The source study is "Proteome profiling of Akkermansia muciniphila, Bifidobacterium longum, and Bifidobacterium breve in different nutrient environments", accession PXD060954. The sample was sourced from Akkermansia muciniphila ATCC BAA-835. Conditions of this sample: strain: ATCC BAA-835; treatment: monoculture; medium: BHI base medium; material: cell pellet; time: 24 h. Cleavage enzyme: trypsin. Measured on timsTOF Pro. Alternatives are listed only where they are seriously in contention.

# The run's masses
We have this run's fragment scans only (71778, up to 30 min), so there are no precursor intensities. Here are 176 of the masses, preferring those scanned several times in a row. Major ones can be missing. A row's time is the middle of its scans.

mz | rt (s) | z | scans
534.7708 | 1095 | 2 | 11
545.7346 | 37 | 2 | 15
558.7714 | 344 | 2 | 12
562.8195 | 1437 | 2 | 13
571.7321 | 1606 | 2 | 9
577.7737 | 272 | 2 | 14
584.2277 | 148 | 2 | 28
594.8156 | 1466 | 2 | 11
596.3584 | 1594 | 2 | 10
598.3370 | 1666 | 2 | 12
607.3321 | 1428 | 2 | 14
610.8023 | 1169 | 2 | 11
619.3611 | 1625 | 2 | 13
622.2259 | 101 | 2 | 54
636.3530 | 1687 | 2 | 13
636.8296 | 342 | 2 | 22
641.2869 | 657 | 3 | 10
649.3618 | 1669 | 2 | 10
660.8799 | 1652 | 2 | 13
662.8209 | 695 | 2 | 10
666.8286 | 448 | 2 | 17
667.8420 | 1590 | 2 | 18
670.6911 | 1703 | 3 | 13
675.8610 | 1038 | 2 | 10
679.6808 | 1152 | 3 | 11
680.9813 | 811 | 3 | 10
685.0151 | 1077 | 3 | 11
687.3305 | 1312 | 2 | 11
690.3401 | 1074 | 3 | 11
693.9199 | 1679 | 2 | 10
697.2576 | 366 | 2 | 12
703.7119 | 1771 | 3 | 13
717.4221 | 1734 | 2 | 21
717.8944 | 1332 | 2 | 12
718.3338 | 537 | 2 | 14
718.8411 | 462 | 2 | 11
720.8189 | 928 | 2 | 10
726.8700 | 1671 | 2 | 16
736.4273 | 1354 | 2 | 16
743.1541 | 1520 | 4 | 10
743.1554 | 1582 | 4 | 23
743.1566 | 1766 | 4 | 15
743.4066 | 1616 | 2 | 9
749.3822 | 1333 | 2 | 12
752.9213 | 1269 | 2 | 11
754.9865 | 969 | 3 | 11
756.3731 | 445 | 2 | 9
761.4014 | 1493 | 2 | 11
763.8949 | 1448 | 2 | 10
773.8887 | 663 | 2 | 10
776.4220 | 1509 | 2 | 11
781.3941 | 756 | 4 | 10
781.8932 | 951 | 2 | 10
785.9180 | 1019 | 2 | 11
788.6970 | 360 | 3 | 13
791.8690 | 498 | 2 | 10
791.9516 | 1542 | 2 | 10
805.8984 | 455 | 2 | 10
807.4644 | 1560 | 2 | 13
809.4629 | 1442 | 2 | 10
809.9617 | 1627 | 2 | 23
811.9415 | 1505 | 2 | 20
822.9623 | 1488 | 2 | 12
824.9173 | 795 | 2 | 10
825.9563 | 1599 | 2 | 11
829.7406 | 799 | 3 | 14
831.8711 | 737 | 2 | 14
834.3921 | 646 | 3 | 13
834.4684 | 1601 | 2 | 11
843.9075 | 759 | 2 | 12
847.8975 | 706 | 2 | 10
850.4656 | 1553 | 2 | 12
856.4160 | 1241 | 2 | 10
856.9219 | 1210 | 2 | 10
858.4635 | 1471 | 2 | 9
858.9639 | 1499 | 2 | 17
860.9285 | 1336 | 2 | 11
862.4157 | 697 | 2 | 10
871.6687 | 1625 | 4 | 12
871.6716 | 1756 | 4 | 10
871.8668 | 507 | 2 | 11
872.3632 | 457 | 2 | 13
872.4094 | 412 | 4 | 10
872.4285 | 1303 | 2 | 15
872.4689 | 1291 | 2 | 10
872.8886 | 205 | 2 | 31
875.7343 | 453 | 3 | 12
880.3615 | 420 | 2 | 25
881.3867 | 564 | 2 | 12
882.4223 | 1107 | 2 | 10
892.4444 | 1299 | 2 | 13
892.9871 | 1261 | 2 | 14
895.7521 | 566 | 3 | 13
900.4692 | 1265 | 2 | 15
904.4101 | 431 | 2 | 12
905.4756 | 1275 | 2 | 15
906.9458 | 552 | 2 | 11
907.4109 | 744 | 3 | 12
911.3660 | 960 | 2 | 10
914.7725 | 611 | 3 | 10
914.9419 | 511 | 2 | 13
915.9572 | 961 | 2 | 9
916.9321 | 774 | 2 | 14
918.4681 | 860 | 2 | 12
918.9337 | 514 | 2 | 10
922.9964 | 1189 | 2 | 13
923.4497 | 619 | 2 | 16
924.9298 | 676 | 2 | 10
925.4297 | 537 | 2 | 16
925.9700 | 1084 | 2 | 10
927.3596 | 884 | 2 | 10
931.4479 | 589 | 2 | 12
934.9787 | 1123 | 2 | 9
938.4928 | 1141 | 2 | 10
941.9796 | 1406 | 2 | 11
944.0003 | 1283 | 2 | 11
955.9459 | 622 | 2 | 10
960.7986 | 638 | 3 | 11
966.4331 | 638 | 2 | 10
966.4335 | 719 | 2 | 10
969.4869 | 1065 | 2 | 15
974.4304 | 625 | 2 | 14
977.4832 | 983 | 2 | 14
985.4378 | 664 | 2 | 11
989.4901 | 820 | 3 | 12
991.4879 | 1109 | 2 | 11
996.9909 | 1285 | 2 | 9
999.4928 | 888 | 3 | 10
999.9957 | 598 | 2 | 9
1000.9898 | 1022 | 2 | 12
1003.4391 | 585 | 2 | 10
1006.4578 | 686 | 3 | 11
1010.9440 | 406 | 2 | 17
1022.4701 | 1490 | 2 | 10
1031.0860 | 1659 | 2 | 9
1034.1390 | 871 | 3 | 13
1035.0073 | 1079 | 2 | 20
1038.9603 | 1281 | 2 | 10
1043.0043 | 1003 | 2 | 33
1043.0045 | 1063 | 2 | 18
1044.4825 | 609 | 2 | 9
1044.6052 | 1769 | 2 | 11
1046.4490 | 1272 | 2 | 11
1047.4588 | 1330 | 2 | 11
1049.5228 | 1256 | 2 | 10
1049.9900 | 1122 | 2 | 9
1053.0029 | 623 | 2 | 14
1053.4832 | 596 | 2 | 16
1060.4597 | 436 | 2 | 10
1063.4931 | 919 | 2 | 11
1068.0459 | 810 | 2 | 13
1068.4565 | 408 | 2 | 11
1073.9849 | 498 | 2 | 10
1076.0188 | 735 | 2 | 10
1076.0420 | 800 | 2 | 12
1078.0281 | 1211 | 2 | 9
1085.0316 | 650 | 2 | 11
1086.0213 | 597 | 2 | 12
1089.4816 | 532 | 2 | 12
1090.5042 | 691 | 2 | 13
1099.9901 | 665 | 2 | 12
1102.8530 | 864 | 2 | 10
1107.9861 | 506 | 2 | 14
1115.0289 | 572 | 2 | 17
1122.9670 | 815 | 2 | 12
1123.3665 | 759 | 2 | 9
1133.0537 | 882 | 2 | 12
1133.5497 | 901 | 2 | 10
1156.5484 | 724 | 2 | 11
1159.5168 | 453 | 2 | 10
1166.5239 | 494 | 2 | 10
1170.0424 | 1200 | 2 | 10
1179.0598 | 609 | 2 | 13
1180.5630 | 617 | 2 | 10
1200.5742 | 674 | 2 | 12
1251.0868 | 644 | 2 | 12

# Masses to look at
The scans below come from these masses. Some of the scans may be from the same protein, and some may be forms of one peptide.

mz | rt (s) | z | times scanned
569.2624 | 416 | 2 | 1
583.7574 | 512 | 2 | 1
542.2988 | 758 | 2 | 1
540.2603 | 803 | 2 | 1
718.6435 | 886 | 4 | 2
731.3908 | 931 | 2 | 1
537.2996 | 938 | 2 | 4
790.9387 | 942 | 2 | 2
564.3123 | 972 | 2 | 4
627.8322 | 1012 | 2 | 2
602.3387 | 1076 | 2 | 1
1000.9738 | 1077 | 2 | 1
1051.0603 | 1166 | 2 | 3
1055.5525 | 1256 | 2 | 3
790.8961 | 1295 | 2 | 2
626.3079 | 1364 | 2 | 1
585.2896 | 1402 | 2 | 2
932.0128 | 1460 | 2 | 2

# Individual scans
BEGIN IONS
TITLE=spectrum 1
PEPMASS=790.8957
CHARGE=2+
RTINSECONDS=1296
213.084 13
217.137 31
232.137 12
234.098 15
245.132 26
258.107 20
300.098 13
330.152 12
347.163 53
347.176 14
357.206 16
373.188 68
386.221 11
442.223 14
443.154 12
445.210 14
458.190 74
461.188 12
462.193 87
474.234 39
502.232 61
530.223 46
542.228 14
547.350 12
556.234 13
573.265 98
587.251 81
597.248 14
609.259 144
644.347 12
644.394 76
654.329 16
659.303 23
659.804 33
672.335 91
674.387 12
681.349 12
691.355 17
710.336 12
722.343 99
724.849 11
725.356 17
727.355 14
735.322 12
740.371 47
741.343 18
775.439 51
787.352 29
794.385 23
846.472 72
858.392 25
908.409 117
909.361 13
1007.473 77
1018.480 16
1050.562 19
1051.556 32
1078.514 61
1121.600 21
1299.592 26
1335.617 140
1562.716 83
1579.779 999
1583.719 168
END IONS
Rank 1: TPMEAGFAMPSSLIK as its M+1 isotope (prob. 0.90)
Source protein: Serine/threonine protein kinase (Amuc_0196, B2UM91)
Annotation: 1579.78 parent, 587.25 b6, 644.39 y6, 846.47 y8, 502.23 a5, 775.44 y7, 530.22 b5, 1051.56 y10 iso1, 787.35 b8-H2O, 1121.60 y11, 1050.56 y10, 691.36 y13 2+, 330.15 b3, 547.35 y5

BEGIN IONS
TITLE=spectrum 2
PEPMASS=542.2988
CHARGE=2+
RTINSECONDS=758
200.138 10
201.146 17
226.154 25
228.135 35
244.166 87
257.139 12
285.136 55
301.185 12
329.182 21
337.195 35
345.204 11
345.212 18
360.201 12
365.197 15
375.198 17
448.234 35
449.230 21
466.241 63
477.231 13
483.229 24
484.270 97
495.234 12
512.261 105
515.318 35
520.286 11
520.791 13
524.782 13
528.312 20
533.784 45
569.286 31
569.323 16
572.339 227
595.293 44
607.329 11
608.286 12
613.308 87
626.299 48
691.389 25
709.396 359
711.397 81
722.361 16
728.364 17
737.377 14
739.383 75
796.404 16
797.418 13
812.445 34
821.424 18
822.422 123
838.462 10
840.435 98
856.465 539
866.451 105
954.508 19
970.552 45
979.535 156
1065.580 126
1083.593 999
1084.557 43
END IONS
Rank 1: NIFHGGITPK (prob. 0.99)
Source protein: Serine/threonine protein kinase (Amuc_0196, B2UM91)
Annotation: 1083.59 parent, 856.47 y8, 709.40 y7, 572.34 y6, 822.42 b8-H2O, 512.26 b4, 840.44 b8, 244.17 y2, 739.38 b7, 285.14 FH internal, 626.30 b6, 533.78 parent-NH3 2+, 515.32 y5, 228.14 b2, 812.45 a8, 569.29 b5, 226.15 y2-H2O, 691.39 y7-H2O, 329.18 GGIT internal, 345.21 y3, 375.20 b3, 722.36 b7-NH3, 495.23 b4-NH3, 257.14 FH-CO internal, 608.29 b6-H2O, 838.46 y8-H2O, 200.14 a2

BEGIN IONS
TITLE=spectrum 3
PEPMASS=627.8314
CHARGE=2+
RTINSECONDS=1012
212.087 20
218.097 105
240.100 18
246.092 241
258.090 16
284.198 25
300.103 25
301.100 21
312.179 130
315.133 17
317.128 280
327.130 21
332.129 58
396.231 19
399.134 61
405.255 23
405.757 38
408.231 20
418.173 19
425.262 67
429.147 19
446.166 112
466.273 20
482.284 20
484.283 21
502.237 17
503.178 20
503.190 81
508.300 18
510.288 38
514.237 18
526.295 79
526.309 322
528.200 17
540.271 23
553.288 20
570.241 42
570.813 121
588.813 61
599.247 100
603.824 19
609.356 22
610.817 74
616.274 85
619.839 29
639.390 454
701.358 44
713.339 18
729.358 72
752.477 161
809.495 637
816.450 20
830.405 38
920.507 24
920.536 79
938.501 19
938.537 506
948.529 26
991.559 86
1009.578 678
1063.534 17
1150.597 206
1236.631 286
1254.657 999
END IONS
Rank 1: NMAEGLLTLHR (prob. 0.99)
Source protein: Serine/threonine protein kinase (Amuc_0196, B2UM91)
Annotation: 1254.66 parent, 1009.58 y9, 809.50 y7, 938.54 y8, 639.39 y5, 526.31 y4, 317.13 b3, 246.09 b2, 752.48 y6, 312.18 y2, 570.81 y10 2+, 446.17 b4, 218.10 a2, 599.25 b6-NH3, 991.56 y9-H2O, 616.27 b6, 503.19 b5, 920.54 y8-H2O, 729.36 b7, 425.26 y3, 332.13 MAE internal, 830.41 b8, 300.10 b3-NH3, 284.20 GLL internal, 405.26 y7 2+, 408.23 y3-NH3, 429.15 b4-NH3, 418.17 a4, 508.30 y4-H2O

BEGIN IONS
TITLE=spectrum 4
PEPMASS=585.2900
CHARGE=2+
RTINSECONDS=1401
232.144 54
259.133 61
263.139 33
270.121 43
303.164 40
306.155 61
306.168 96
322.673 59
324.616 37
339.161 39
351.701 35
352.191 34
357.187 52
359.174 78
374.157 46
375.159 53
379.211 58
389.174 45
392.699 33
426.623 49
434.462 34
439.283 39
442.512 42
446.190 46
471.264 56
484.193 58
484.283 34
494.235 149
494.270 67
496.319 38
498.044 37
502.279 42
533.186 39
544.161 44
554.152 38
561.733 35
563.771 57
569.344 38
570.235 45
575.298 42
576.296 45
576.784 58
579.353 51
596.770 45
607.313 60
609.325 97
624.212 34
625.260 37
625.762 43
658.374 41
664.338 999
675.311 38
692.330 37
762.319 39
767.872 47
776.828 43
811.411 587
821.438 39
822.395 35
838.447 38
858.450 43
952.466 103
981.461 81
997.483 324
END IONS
Rank 1: TAWFGIDFGR (prob. 0.99)
Source protein: Serine/threonine protein kinase (Amuc_0196, B2UM91)
Annotation: 664.34 y6, 811.41 y7, 997.48 y8, 494.24 y4, 359.17 b3, 607.31 y5, 379.21 y3, 576.78 parent-NH3 2+, 232.14 y2, 576.30 parent-H2O 2+

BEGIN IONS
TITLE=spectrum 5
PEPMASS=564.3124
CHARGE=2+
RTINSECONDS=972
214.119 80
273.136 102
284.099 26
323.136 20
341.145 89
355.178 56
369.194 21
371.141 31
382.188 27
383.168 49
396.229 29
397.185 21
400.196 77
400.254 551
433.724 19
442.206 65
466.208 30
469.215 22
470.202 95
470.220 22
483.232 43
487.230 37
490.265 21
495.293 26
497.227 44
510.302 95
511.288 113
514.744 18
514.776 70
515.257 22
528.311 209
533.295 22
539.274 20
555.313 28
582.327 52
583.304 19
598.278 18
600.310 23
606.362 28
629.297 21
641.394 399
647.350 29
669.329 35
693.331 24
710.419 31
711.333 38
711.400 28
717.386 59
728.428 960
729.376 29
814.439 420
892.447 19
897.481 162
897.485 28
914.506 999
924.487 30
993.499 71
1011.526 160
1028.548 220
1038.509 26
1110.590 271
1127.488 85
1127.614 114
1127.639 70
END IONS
Rank 1: VNWSLQPGVK (prob. 0.99)
Source protein: Serine/threonine protein kinase (Amuc_0196, B2UM91)
Annotation: 914.51 y8, 728.43 y7, 400.25 y4, 641.39 y6, 1028.55 y9, 528.31 y5, 897.48 y8-NH3, 1011.53 y9-NH3, 1127.61 parent, 511.29 y5-NH3, 470.20 b4-NH3, 214.12 b2, 400.20 b3, 514.78 y9 2+, 383.17 b3-NH3, 487.23 b4, 710.42 y7-H2O, 711.40 y7-NH3, 382.19 b3-H2O, 600.31 b5, 515.26 WSLQ internal, 469.22 b4-H2O

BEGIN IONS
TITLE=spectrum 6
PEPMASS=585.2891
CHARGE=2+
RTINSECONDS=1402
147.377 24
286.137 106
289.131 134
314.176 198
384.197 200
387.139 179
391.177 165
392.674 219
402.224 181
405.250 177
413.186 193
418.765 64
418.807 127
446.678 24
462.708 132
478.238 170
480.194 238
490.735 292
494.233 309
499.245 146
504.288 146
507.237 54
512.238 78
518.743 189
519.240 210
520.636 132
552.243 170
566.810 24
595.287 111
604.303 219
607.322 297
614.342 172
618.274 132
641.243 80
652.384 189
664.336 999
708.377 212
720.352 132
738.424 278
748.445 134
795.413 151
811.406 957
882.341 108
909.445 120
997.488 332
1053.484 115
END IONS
The same precursor as scan 4 and at about the same time. Shared peaks include scan 4's y4, y5, y6, y7 and y8.
Rank 1: TAWFGIDFGR (prob. 0.99)
Source protein: Serine/threonine protein kinase (Amuc_0196, B2UM91)
Annotation: 664.34 y6, 811.41 y7, 997.49 y8, 494.23 y4, 607.32 y5, 490.74 y8-NH3 2+, 391.18 WFG internal, 499.25 y8 2+, 286.14 GID internal

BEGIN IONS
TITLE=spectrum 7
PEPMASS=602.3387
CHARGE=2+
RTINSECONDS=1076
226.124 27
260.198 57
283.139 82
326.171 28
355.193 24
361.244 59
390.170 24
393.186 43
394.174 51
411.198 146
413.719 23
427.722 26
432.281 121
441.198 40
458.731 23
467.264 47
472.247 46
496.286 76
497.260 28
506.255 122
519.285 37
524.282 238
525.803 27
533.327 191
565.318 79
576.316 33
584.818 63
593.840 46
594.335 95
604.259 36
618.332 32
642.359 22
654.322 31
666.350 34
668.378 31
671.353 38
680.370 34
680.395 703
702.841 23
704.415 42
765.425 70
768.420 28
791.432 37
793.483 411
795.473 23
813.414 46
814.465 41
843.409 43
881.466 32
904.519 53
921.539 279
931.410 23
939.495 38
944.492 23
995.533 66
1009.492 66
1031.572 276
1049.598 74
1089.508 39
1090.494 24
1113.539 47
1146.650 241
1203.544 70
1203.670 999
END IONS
Rank 1: GPQQIFTATLK (prob. 0.99)
Source protein: Serine/threonine protein kinase (Amuc_0196, B2UM91)
Annotation: 1203.67 parent, 680.40 y6, 793.48 y7, 921.54 y8, 1146.65 y10, 524.28 b5, 533.33 y5, 411.20 b4, 432.28 y4, 283.14 b3, 565.32 y10-NH3 2+, 496.29 a5, 1049.60 y9, 361.24 y3, 260.20 y2, 904.52 y8-NH3, 394.17 b4-NH3, 467.26 PQQI internal, 393.19 b4-H2O, 671.35 b6, 654.32 b6-NH3

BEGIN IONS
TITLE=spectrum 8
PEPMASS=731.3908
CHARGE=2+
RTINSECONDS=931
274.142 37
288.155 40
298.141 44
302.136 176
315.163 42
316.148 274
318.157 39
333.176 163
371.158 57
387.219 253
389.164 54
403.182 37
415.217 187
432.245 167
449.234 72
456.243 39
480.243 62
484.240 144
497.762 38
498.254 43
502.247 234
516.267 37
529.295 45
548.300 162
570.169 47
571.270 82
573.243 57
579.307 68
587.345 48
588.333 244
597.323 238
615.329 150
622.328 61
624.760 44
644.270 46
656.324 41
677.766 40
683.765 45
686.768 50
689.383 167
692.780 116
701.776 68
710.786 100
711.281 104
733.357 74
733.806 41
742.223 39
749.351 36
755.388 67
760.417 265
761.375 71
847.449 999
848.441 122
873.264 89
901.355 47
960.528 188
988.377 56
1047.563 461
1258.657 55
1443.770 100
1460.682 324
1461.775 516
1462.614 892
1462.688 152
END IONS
Rank 1: ISDVSISATGVVEGK (prob. 0.99)
Source protein: Serine/threonine protein kinase (Amuc_0196, B2UM91)
Annotation: 847.45 y9, 1461.78 parent, 1047.56 y11, 316.15 b3, 760.42 y8, 387.22 a4, 588.33 y6, 597.32 b6-H2O, 502.25 b5, 960.53 y10, 415.22 b4, 302.14 SDV internal, 689.38 y7, 432.25 y4, 333.18 y3, 615.33 b6, 484.24 b5-H2O, 755.39 b8-H2O, 622.33 y13-H2O 2+, 1258.66 b13, 389.16 SDVS internal, 298.14 b3-H2O, 315.16 y3-H2O, 288.16 a3

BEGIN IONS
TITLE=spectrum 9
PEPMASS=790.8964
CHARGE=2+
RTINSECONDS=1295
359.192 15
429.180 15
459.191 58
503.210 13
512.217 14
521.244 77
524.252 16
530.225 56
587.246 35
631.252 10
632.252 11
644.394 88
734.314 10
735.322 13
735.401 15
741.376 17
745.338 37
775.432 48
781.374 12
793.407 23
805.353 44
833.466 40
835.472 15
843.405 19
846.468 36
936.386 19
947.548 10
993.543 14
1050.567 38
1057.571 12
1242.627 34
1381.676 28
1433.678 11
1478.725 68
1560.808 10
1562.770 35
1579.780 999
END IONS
Rank 1: TPMEAGFAMPSSLIK as its M+1 isotope (prob. 0.99)
Source protein: Serine/threonine protein kinase (Amuc_0196, B2UM91)
Annotation: 1579.78 parent, 644.39 y6, 1478.73 y14, 459.19 b4, 530.23 b5, 775.43 y7, 805.35 b8, 1050.57 y10, 846.47 y8, 587.25 b6, 1381.68 y13, 936.39 b9, 429.18 PMEA internal, 512.22 b5-H2O, 993.54 y9, 735.32 b7 iso1, 781.37 parent-H2O 2+, 1433.68 b14, 734.31 b7

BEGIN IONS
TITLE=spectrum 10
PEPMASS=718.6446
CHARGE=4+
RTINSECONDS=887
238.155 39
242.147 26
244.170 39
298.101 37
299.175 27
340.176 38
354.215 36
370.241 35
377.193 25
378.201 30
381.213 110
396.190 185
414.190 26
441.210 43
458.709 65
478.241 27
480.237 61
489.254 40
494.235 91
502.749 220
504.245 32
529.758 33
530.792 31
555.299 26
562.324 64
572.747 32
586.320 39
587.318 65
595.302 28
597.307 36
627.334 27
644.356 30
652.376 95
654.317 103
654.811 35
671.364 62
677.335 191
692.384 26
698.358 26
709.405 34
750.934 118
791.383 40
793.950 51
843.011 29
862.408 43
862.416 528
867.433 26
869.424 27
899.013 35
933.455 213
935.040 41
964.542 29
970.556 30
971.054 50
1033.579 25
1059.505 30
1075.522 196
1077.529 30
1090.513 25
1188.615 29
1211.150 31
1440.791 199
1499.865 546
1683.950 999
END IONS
Rank 1: HAPATAQNAAAAIPSPVPATRPAQAPAVPK (prob. 0.90)
Source protein: Serine/threonine protein kinase (Amuc_0196, B2UM91)
Annotation: 1683.95 y17, 1499.87 y15, 862.42 b9, 502.75 b11 2+, 933.46 b10, 1075.52 b12, 677.34 b7, 396.19 b8 2+, 381.21 PSPV internal, 652.38 y13 2+, 494.24 b11-NH3 2+, 458.71 b10-NH3 2+, 793.95 y16 2+, 791.38 b8, 244.17 y2, 899.01 y18 2+, 529.76 b12-NH3 2+, 1188.62 b13, 478.24 b5, 377.19 b4

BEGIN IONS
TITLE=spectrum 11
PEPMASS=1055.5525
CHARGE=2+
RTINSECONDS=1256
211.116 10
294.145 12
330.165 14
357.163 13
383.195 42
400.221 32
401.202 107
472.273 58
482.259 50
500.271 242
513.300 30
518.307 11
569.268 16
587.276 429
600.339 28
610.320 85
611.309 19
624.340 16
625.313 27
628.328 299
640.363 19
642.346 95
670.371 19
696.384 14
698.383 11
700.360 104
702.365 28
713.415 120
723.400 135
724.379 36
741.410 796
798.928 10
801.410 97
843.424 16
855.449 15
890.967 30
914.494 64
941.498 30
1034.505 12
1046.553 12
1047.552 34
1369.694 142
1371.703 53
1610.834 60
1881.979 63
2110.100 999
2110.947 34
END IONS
Rank 1: EVTAVQIPSGDVLTLPEGER (prob. 0.99)
Source protein: FeS assembly SUF system protein SufT (Amuc_1600, B2ULN3)
Annotation: 2110.10 parent, 741.41 b7, 587.28 y5, 628.33 b6, 500.27 b5, 1369.69 y13, 723.40 b7-H2O, 713.42 a7, 401.20 b4, 700.36 y6, 801.41 y7, 610.32 b6-H2O, 914.49 y8, 1881.98 y18, 1610.83 y15, 472.27 a5, 482.26 b5-H2O, 383.20 b4-H2O, 724.38 b7-NH3, 400.22 TAVQ internal, 941.50 y18 2+, 890.97 y17 2+, 569.27 y5-H2O, 855.45 y16 2+, 330.17 b3, 1046.55 parent-H2O 2+

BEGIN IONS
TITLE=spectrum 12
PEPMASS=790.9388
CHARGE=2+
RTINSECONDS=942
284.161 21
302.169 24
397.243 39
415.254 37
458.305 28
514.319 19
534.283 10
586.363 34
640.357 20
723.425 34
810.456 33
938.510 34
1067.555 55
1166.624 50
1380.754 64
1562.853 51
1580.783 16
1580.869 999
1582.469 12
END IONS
Rank 1: SLTIVEQSHQGLLR (prob. 0.99)
Source protein: Serine/threonine protein kinase (Amuc_0196, B2UM91)
Annotation: 1580.87 parent, 1380.75 y12, 1067.56 y9, 1166.62 y10, 397.24 b4-H2O, 415.25 b4, 723.43 y6, 586.36 y5, 938.51 y8, 810.46 y7, 458.31 y4, 302.17 b3, 284.16 b3-H2O, 640.36 y11 2+, 514.32 b5, 534.28 y9 2+

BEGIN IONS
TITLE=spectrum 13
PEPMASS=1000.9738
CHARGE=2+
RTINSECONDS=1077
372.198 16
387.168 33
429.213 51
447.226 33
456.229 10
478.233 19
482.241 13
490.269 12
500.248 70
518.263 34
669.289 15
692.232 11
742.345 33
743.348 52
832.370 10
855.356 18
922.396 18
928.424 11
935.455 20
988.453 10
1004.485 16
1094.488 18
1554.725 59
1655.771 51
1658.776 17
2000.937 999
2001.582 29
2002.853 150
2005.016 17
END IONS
Rank 1: MTLTAPGC(+57.02)GMGPHLVMEAK (prob. 0.90)
Source protein: FeS assembly SUF system protein SufT (Amuc_1600, B2ULN3)
Annotation: 2000.94 parent, 1554.73 y15, 1655.77 y16, 429.21 b4-H2O, 518.26 b5, 447.23 b4, 742.35 y14 2+, 935.46 y18 2+, 478.23 y4, 490.27 a5, 832.37 b8

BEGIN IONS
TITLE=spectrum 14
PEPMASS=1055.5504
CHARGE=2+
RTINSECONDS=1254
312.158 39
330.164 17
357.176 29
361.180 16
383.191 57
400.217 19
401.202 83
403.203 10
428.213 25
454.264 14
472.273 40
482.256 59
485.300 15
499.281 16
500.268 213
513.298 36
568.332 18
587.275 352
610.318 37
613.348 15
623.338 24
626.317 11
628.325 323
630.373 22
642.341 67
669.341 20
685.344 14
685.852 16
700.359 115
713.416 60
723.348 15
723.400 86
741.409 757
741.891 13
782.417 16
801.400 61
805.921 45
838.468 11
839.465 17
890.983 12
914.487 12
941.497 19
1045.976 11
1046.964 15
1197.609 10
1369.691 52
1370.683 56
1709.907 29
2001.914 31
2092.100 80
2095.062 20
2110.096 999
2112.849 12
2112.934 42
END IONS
Same precursor as scan 11 and at about the same time. The peaks in common include scan 11's b7, y5, y6, y7, y8, y13, y17 2+ and y18 2+.
Rank 1: EVTAVQIPSGDVLTLPEGER (prob. 0.99)
Source protein: FeS assembly SUF system protein SufT (Amuc_1600, B2ULN3)
Annotation: 2110.10 parent, 741.41 b7, 587.28 y5, 628.33 b6, 500.27 b5, 700.36 y6, 723.40 b7-H2O, 401.20 b4, 801.40 y7, 713.42 a7, 482.26 b5-H2O, 383.19 b4-H2O, 1370.68 y13 iso1, 1369.69 y13, 805.92 y15 2+, 472.27 a5, 312.16 b3-H2O, 610.32 b6-H2O, 1709.91 y16, 400.22 TAVQ internal, 941.50 y18 2+, 330.16 b3, 685.85 y13 2+ iso1, 361.18 y3, 685.34 y13 2+, 741.89 y14 2+, 914.49 y8, 890.98 y17 2+, 838.47 b8

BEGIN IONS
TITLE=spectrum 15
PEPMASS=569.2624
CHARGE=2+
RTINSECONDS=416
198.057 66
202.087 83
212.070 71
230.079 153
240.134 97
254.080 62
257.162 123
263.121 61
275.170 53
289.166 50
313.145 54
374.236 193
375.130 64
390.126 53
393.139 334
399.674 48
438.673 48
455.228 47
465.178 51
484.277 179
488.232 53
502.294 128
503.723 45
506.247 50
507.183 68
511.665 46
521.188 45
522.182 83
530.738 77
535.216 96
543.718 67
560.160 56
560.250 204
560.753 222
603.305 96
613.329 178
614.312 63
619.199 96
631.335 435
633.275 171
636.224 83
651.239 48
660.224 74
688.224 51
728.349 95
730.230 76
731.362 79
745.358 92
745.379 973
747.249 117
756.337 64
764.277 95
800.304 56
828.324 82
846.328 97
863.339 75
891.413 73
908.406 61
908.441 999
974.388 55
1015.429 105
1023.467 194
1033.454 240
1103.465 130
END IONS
Rank 1: NDYNEQVQK (prob. 0.99)
Source protein: Serine/threonine protein kinase (Amuc_0196, B2UM91)
Annotation: 908.44 y7, 745.38 y6, 631.34 y5, 393.14 b3, 560.75 parent-NH3 2+, 560.25 parent-H2O 2+, 1023.47 y8, 374.24 y3, 613.33 y5-H2O, 230.08 b2, 502.29 y4, 747.25 b6-NH3, 846.33 b7-NH3, 619.20 b5-NH3, 728.35 y6-NH3, 764.28 b6, 522.18 DYNE internal, 636.22 b5, 863.34 b7, 891.41 y7-NH3, 507.18 b4, 375.13 b3-H2O, 614.31 y5-NH3, 974.39 b8-NH3, 275.17 y2, 503.72 y8-NH3 2+

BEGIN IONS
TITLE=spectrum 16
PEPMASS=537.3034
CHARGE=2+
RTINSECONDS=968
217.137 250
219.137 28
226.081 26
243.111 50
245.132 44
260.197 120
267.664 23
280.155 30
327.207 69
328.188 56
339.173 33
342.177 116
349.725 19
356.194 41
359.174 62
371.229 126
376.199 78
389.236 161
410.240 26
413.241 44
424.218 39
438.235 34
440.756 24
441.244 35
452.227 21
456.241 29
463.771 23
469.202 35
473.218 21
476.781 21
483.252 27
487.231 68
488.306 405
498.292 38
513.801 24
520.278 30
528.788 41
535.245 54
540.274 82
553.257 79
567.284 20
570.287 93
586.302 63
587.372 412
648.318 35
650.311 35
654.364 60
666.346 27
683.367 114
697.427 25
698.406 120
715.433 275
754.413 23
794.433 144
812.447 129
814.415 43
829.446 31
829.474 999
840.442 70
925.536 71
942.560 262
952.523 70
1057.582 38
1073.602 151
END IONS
Rank 1: MLNQVVELK (prob. 0.99)
Source protein: FeS assembly SUF system protein SufT (Amuc_1600, B2ULN3)
Annotation: 829.47 y7, 587.37 y5, 488.31 y4, 715.43 y6, 942.56 y8, 217.14 a2, 389.24 y3, 1073.60 parent, 812.45 y7-NH3, 371.23 y3-H2O, 698.41 y6-NH3, 260.20 y2, 342.18 NQV internal, 925.54 y8-NH3, 487.23 b4, 586.30 b5, 359.17 b3, 328.19 VVE internal, 245.13 b2, 814.42 b7, 356.19 LNQ internal, 528.79 parent-NH3 2+, 441.24 NQVV internal, 456.24 QVVE internal, 697.43 y6-H2O

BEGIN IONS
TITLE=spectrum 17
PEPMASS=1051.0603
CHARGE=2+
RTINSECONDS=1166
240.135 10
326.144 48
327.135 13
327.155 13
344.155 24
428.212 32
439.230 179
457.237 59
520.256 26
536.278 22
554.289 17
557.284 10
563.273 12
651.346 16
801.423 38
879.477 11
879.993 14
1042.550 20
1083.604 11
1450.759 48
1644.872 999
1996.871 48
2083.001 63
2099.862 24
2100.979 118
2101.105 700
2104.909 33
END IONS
Rank 1: NAASIPPPPSSPAIPALNMQK (prob. 0.90)
Source protein: Serine/threonine protein kinase (Amuc_0196, B2UM91)
Annotation: 1644.87 y16, 2101.11 parent, 439.23 b5-H2O, 457.24 b5, 326.14 b4-H2O, 1450.76 y14, 801.42 y7, 520.26 y4, 344.16 b4, 536.28 b6-H2O, 554.29 b6, 651.35 b7, 879.48 y17 2+

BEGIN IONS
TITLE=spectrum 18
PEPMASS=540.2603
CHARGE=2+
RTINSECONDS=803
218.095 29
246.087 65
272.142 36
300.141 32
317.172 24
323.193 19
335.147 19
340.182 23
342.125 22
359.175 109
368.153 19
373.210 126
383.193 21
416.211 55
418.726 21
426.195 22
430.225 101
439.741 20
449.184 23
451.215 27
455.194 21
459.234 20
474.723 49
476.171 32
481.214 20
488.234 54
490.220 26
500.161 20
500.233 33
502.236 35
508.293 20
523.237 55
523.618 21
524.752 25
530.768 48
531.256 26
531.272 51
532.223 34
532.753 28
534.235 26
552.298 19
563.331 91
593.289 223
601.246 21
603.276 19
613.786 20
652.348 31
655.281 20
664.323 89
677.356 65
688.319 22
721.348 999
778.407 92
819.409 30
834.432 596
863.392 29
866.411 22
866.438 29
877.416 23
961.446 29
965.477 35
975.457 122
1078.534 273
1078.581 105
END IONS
Rank 1: NMLGAYGPEK (prob. 0.99)
Source protein: Serine/threonine protein kinase (Amuc_0196, B2UM91)
Annotation: 721.35 y7, 834.43 y8, 593.29 y5, 373.21 y3, 359.18 b3, 430.23 y4, 664.32 y6, 246.09 b2, 474.72 y9-NH3 2+, 965.48 y9, 218.10 a2, 531.26 parent-H2O 2+

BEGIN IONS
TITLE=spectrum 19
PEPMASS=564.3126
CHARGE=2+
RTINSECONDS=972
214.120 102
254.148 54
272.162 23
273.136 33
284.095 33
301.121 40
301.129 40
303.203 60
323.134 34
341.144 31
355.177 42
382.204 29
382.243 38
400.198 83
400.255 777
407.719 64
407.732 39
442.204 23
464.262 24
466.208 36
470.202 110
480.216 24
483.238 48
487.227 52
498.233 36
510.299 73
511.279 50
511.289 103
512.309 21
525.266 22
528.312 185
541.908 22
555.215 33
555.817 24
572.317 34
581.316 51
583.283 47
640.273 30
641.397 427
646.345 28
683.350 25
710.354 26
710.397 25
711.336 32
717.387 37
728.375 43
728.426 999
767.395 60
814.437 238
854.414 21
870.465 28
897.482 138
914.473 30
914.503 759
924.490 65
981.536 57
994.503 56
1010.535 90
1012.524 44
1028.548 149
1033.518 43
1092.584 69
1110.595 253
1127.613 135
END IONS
The same precursor as scan 5 and at about the same time. Recurring here: that scan's b3, b4, y4, y5, y6, y7, y8 and y9.
Rank 1: VNWSLQPGVK (prob. 0.99)
Source protein: Serine/threonine protein kinase (Amuc_0196, B2UM91)
Annotation: 728.43 y7, 400.26 y4, 914.50 y8, 641.40 y6, 528.31 y5, 1028.55 y9, 897.48 y8-NH3, 1127.61 parent, 470.20 b4-NH3, 511.29 y5-NH3, 214.12 b2, 1010.54 y9-H2O, 400.20 b3, 303.20 y3, 254.15 PGV internal, 487.23 b4, 583.28 b5-NH3, 728.38 b6, 301.13 NW internal, 382.24 y4-H2O, 273.14 NW-CO internal, 711.34 b6-NH3, 382.20 QPGV internal, 710.35 b6-H2O

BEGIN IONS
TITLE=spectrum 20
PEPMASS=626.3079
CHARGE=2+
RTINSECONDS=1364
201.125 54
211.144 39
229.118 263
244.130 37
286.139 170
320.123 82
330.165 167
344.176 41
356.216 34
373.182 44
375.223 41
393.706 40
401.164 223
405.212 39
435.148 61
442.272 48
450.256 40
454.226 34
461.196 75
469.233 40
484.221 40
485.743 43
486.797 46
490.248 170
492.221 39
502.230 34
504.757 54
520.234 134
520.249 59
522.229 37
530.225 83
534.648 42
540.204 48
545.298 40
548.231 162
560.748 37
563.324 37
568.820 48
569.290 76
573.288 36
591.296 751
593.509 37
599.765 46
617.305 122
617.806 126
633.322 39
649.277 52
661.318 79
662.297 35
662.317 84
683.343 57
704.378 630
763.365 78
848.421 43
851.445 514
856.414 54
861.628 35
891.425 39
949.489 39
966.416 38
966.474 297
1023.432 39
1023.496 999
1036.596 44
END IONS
Rank 1: DLGDFITDLDK (prob. 0.99)
Source protein: Serine/threonine protein kinase (Amuc_0196, B2UM91)
Annotation: 1023.50 y9, 591.30 y5, 704.38 y6, 851.45 y7, 966.47 y8, 229.12 b2, 401.16 b4, 286.14 b3, 490.25 y4, 330.17 ITD internal, 548.23 b5, 617.81 parent-H2O 2+ iso1, 617.31 parent-H2O 2+, 530.23 b5-H2O, 320.12 GDF internal, 661.32 b6, 201.13 a2, 344.18 y6-NH3 2+, 375.22 y3, 633.32 a6, 244.13 y2-H2O, 573.29 y5-H2O

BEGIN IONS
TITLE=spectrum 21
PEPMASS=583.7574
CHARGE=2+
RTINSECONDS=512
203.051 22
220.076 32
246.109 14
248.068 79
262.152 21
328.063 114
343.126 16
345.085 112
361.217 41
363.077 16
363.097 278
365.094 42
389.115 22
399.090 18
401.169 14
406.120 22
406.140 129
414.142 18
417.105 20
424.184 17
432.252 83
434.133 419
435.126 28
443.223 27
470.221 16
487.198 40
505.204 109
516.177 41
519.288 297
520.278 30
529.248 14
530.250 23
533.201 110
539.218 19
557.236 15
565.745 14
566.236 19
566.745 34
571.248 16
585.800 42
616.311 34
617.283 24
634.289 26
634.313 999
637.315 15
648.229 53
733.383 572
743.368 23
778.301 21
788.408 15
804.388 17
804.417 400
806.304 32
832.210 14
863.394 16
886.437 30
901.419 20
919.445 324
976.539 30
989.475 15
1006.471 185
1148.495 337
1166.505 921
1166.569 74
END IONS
Rank 1: C(+57.02)SDAVDSAVSR (prob. 0.99)
Source protein: Serine/threonine protein kinase (Amuc_0196, B2UM91)
Annotation: 634.31 y6, 1166.51 parent, 733.38 y7, 434.13 b4, 804.42 y8, 919.45 y9, 519.29 y5, 363.10 b3, 1006.47 y10, 406.14 a4, 345.09 b3-H2O, 533.20 b5, 505.20 a5, 432.25 y4, 248.07 b2, 648.23 b6, 361.22 y3, 616.31 y6-H2O, 806.30 b8, 220.08 a2, 617.28 y6-NH3, 778.30 a8, 262.15 y2

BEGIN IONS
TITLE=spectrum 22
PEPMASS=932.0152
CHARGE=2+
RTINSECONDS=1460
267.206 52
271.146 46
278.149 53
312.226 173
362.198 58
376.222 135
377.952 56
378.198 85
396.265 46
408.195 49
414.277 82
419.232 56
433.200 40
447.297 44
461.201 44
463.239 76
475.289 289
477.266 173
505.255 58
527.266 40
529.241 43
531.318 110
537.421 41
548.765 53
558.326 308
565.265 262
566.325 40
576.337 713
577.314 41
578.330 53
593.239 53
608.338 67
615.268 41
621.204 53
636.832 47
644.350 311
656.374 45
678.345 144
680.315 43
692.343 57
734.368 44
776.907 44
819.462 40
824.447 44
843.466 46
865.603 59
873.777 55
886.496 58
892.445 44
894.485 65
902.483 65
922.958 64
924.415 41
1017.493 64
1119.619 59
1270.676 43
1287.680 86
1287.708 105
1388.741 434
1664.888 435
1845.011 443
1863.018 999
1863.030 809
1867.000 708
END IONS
Rank 1: VVIYTPANLTLLGTMEK (prob. 0.90)
Source protein: Serine/threonine protein kinase (Amuc_0196, B2UM91)
Annotation: 1863.02 parent, 576.34 b5, 1664.89 y15, 1388.74 y13, 644.35 y12 2+, 558.33 b5-H2O, 475.29 b4, 565.27 y5, 312.23 b3, 477.27 VIYT internal, 678.35 y6, 376.22 VIY internal, 1287.71 y12, 378.20 IYT internal, 1119.62 y10, 447.30 a4, 824.45 y15-NH3 2+, 1270.68 y12-NH3

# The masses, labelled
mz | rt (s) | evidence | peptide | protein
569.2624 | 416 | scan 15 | NDYNEQVQK | Serine/threonine protein kinase (B2UM91)
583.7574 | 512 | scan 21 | C(+57.02)SDAVDSAVSR | Serine/threonine protein kinase (B2UM91)
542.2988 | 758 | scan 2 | NIFHGGITPK | Serine/threonine protein kinase (B2UM91)
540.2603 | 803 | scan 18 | NMLGAYGPEK | Serine/threonine protein kinase (B2UM91)
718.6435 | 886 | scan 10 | HAPATAQNAAAAIPSPVPATRPAQAPAVPK | Serine/threonine protein kinase (B2UM91)
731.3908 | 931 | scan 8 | ISDVSISATGVVEGK | Serine/threonine protein kinase (B2UM91)
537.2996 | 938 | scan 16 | MLNQVVELK | FeS assembly SUF system protein SufT (B2ULN3)
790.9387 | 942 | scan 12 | SLTIVEQSHQGLLR | Serine/threonine protein kinase (B2UM91)
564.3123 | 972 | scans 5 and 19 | VNWSLQPGVK | Serine/threonine protein kinase (B2UM91)
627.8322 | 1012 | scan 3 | NMAEGLLTLHR | Serine/threonine protein kinase (B2UM91)
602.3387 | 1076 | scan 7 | GPQQIFTATLK | Serine/threonine protein kinase (B2UM91)
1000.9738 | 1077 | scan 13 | MTLTAPGC(+57.02)GMGPHLVMEAK | FeS assembly SUF system protein SufT (B2ULN3)
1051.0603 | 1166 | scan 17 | NAASIPPPPSSPAIPALNMQK | Serine/threonine protein kinase (B2UM91)
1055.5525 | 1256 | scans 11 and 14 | EVTAVQIPSGDVLTLPEGER | FeS assembly SUF system protein SufT (B2ULN3)
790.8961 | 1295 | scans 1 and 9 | TPMEAGFAMPSSLIK as its M+1 isotope | Serine/threonine protein kinase (B2UM91)
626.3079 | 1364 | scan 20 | DLGDFITDLDK | Serine/threonine protein kinase (B2UM91)
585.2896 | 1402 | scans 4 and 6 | TAWFGIDFGR | Serine/threonine protein kinase (B2UM91)
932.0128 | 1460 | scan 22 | VVIYTPANLTLLGTMEK | Serine/threonine protein kinase (B2UM91)

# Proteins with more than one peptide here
- Scans 1, 2, 3, 4, 5, 6, 7, 8, 9, 10, 12, 15, 17, 18, 19, 20, 21 and 22: 15 peptides of Serine/threonine protein kinase (Amuc_0196, B2UM91). These scans cover residues 29-39, 68-81, 124-134, 136-145, 209-234, 246-256, 265-285, 320-328, 347-376, 384-393, 401-410, 420-444 and 453-469 of its 547 residues.
- Scans 11, 13, 14 and 16: 3 peptides of FeS assembly SUF system protein SufT (Amuc_1600, B2ULN3). These scans cover residues 1-9, 11-30 and 125-143 of its 181 residues.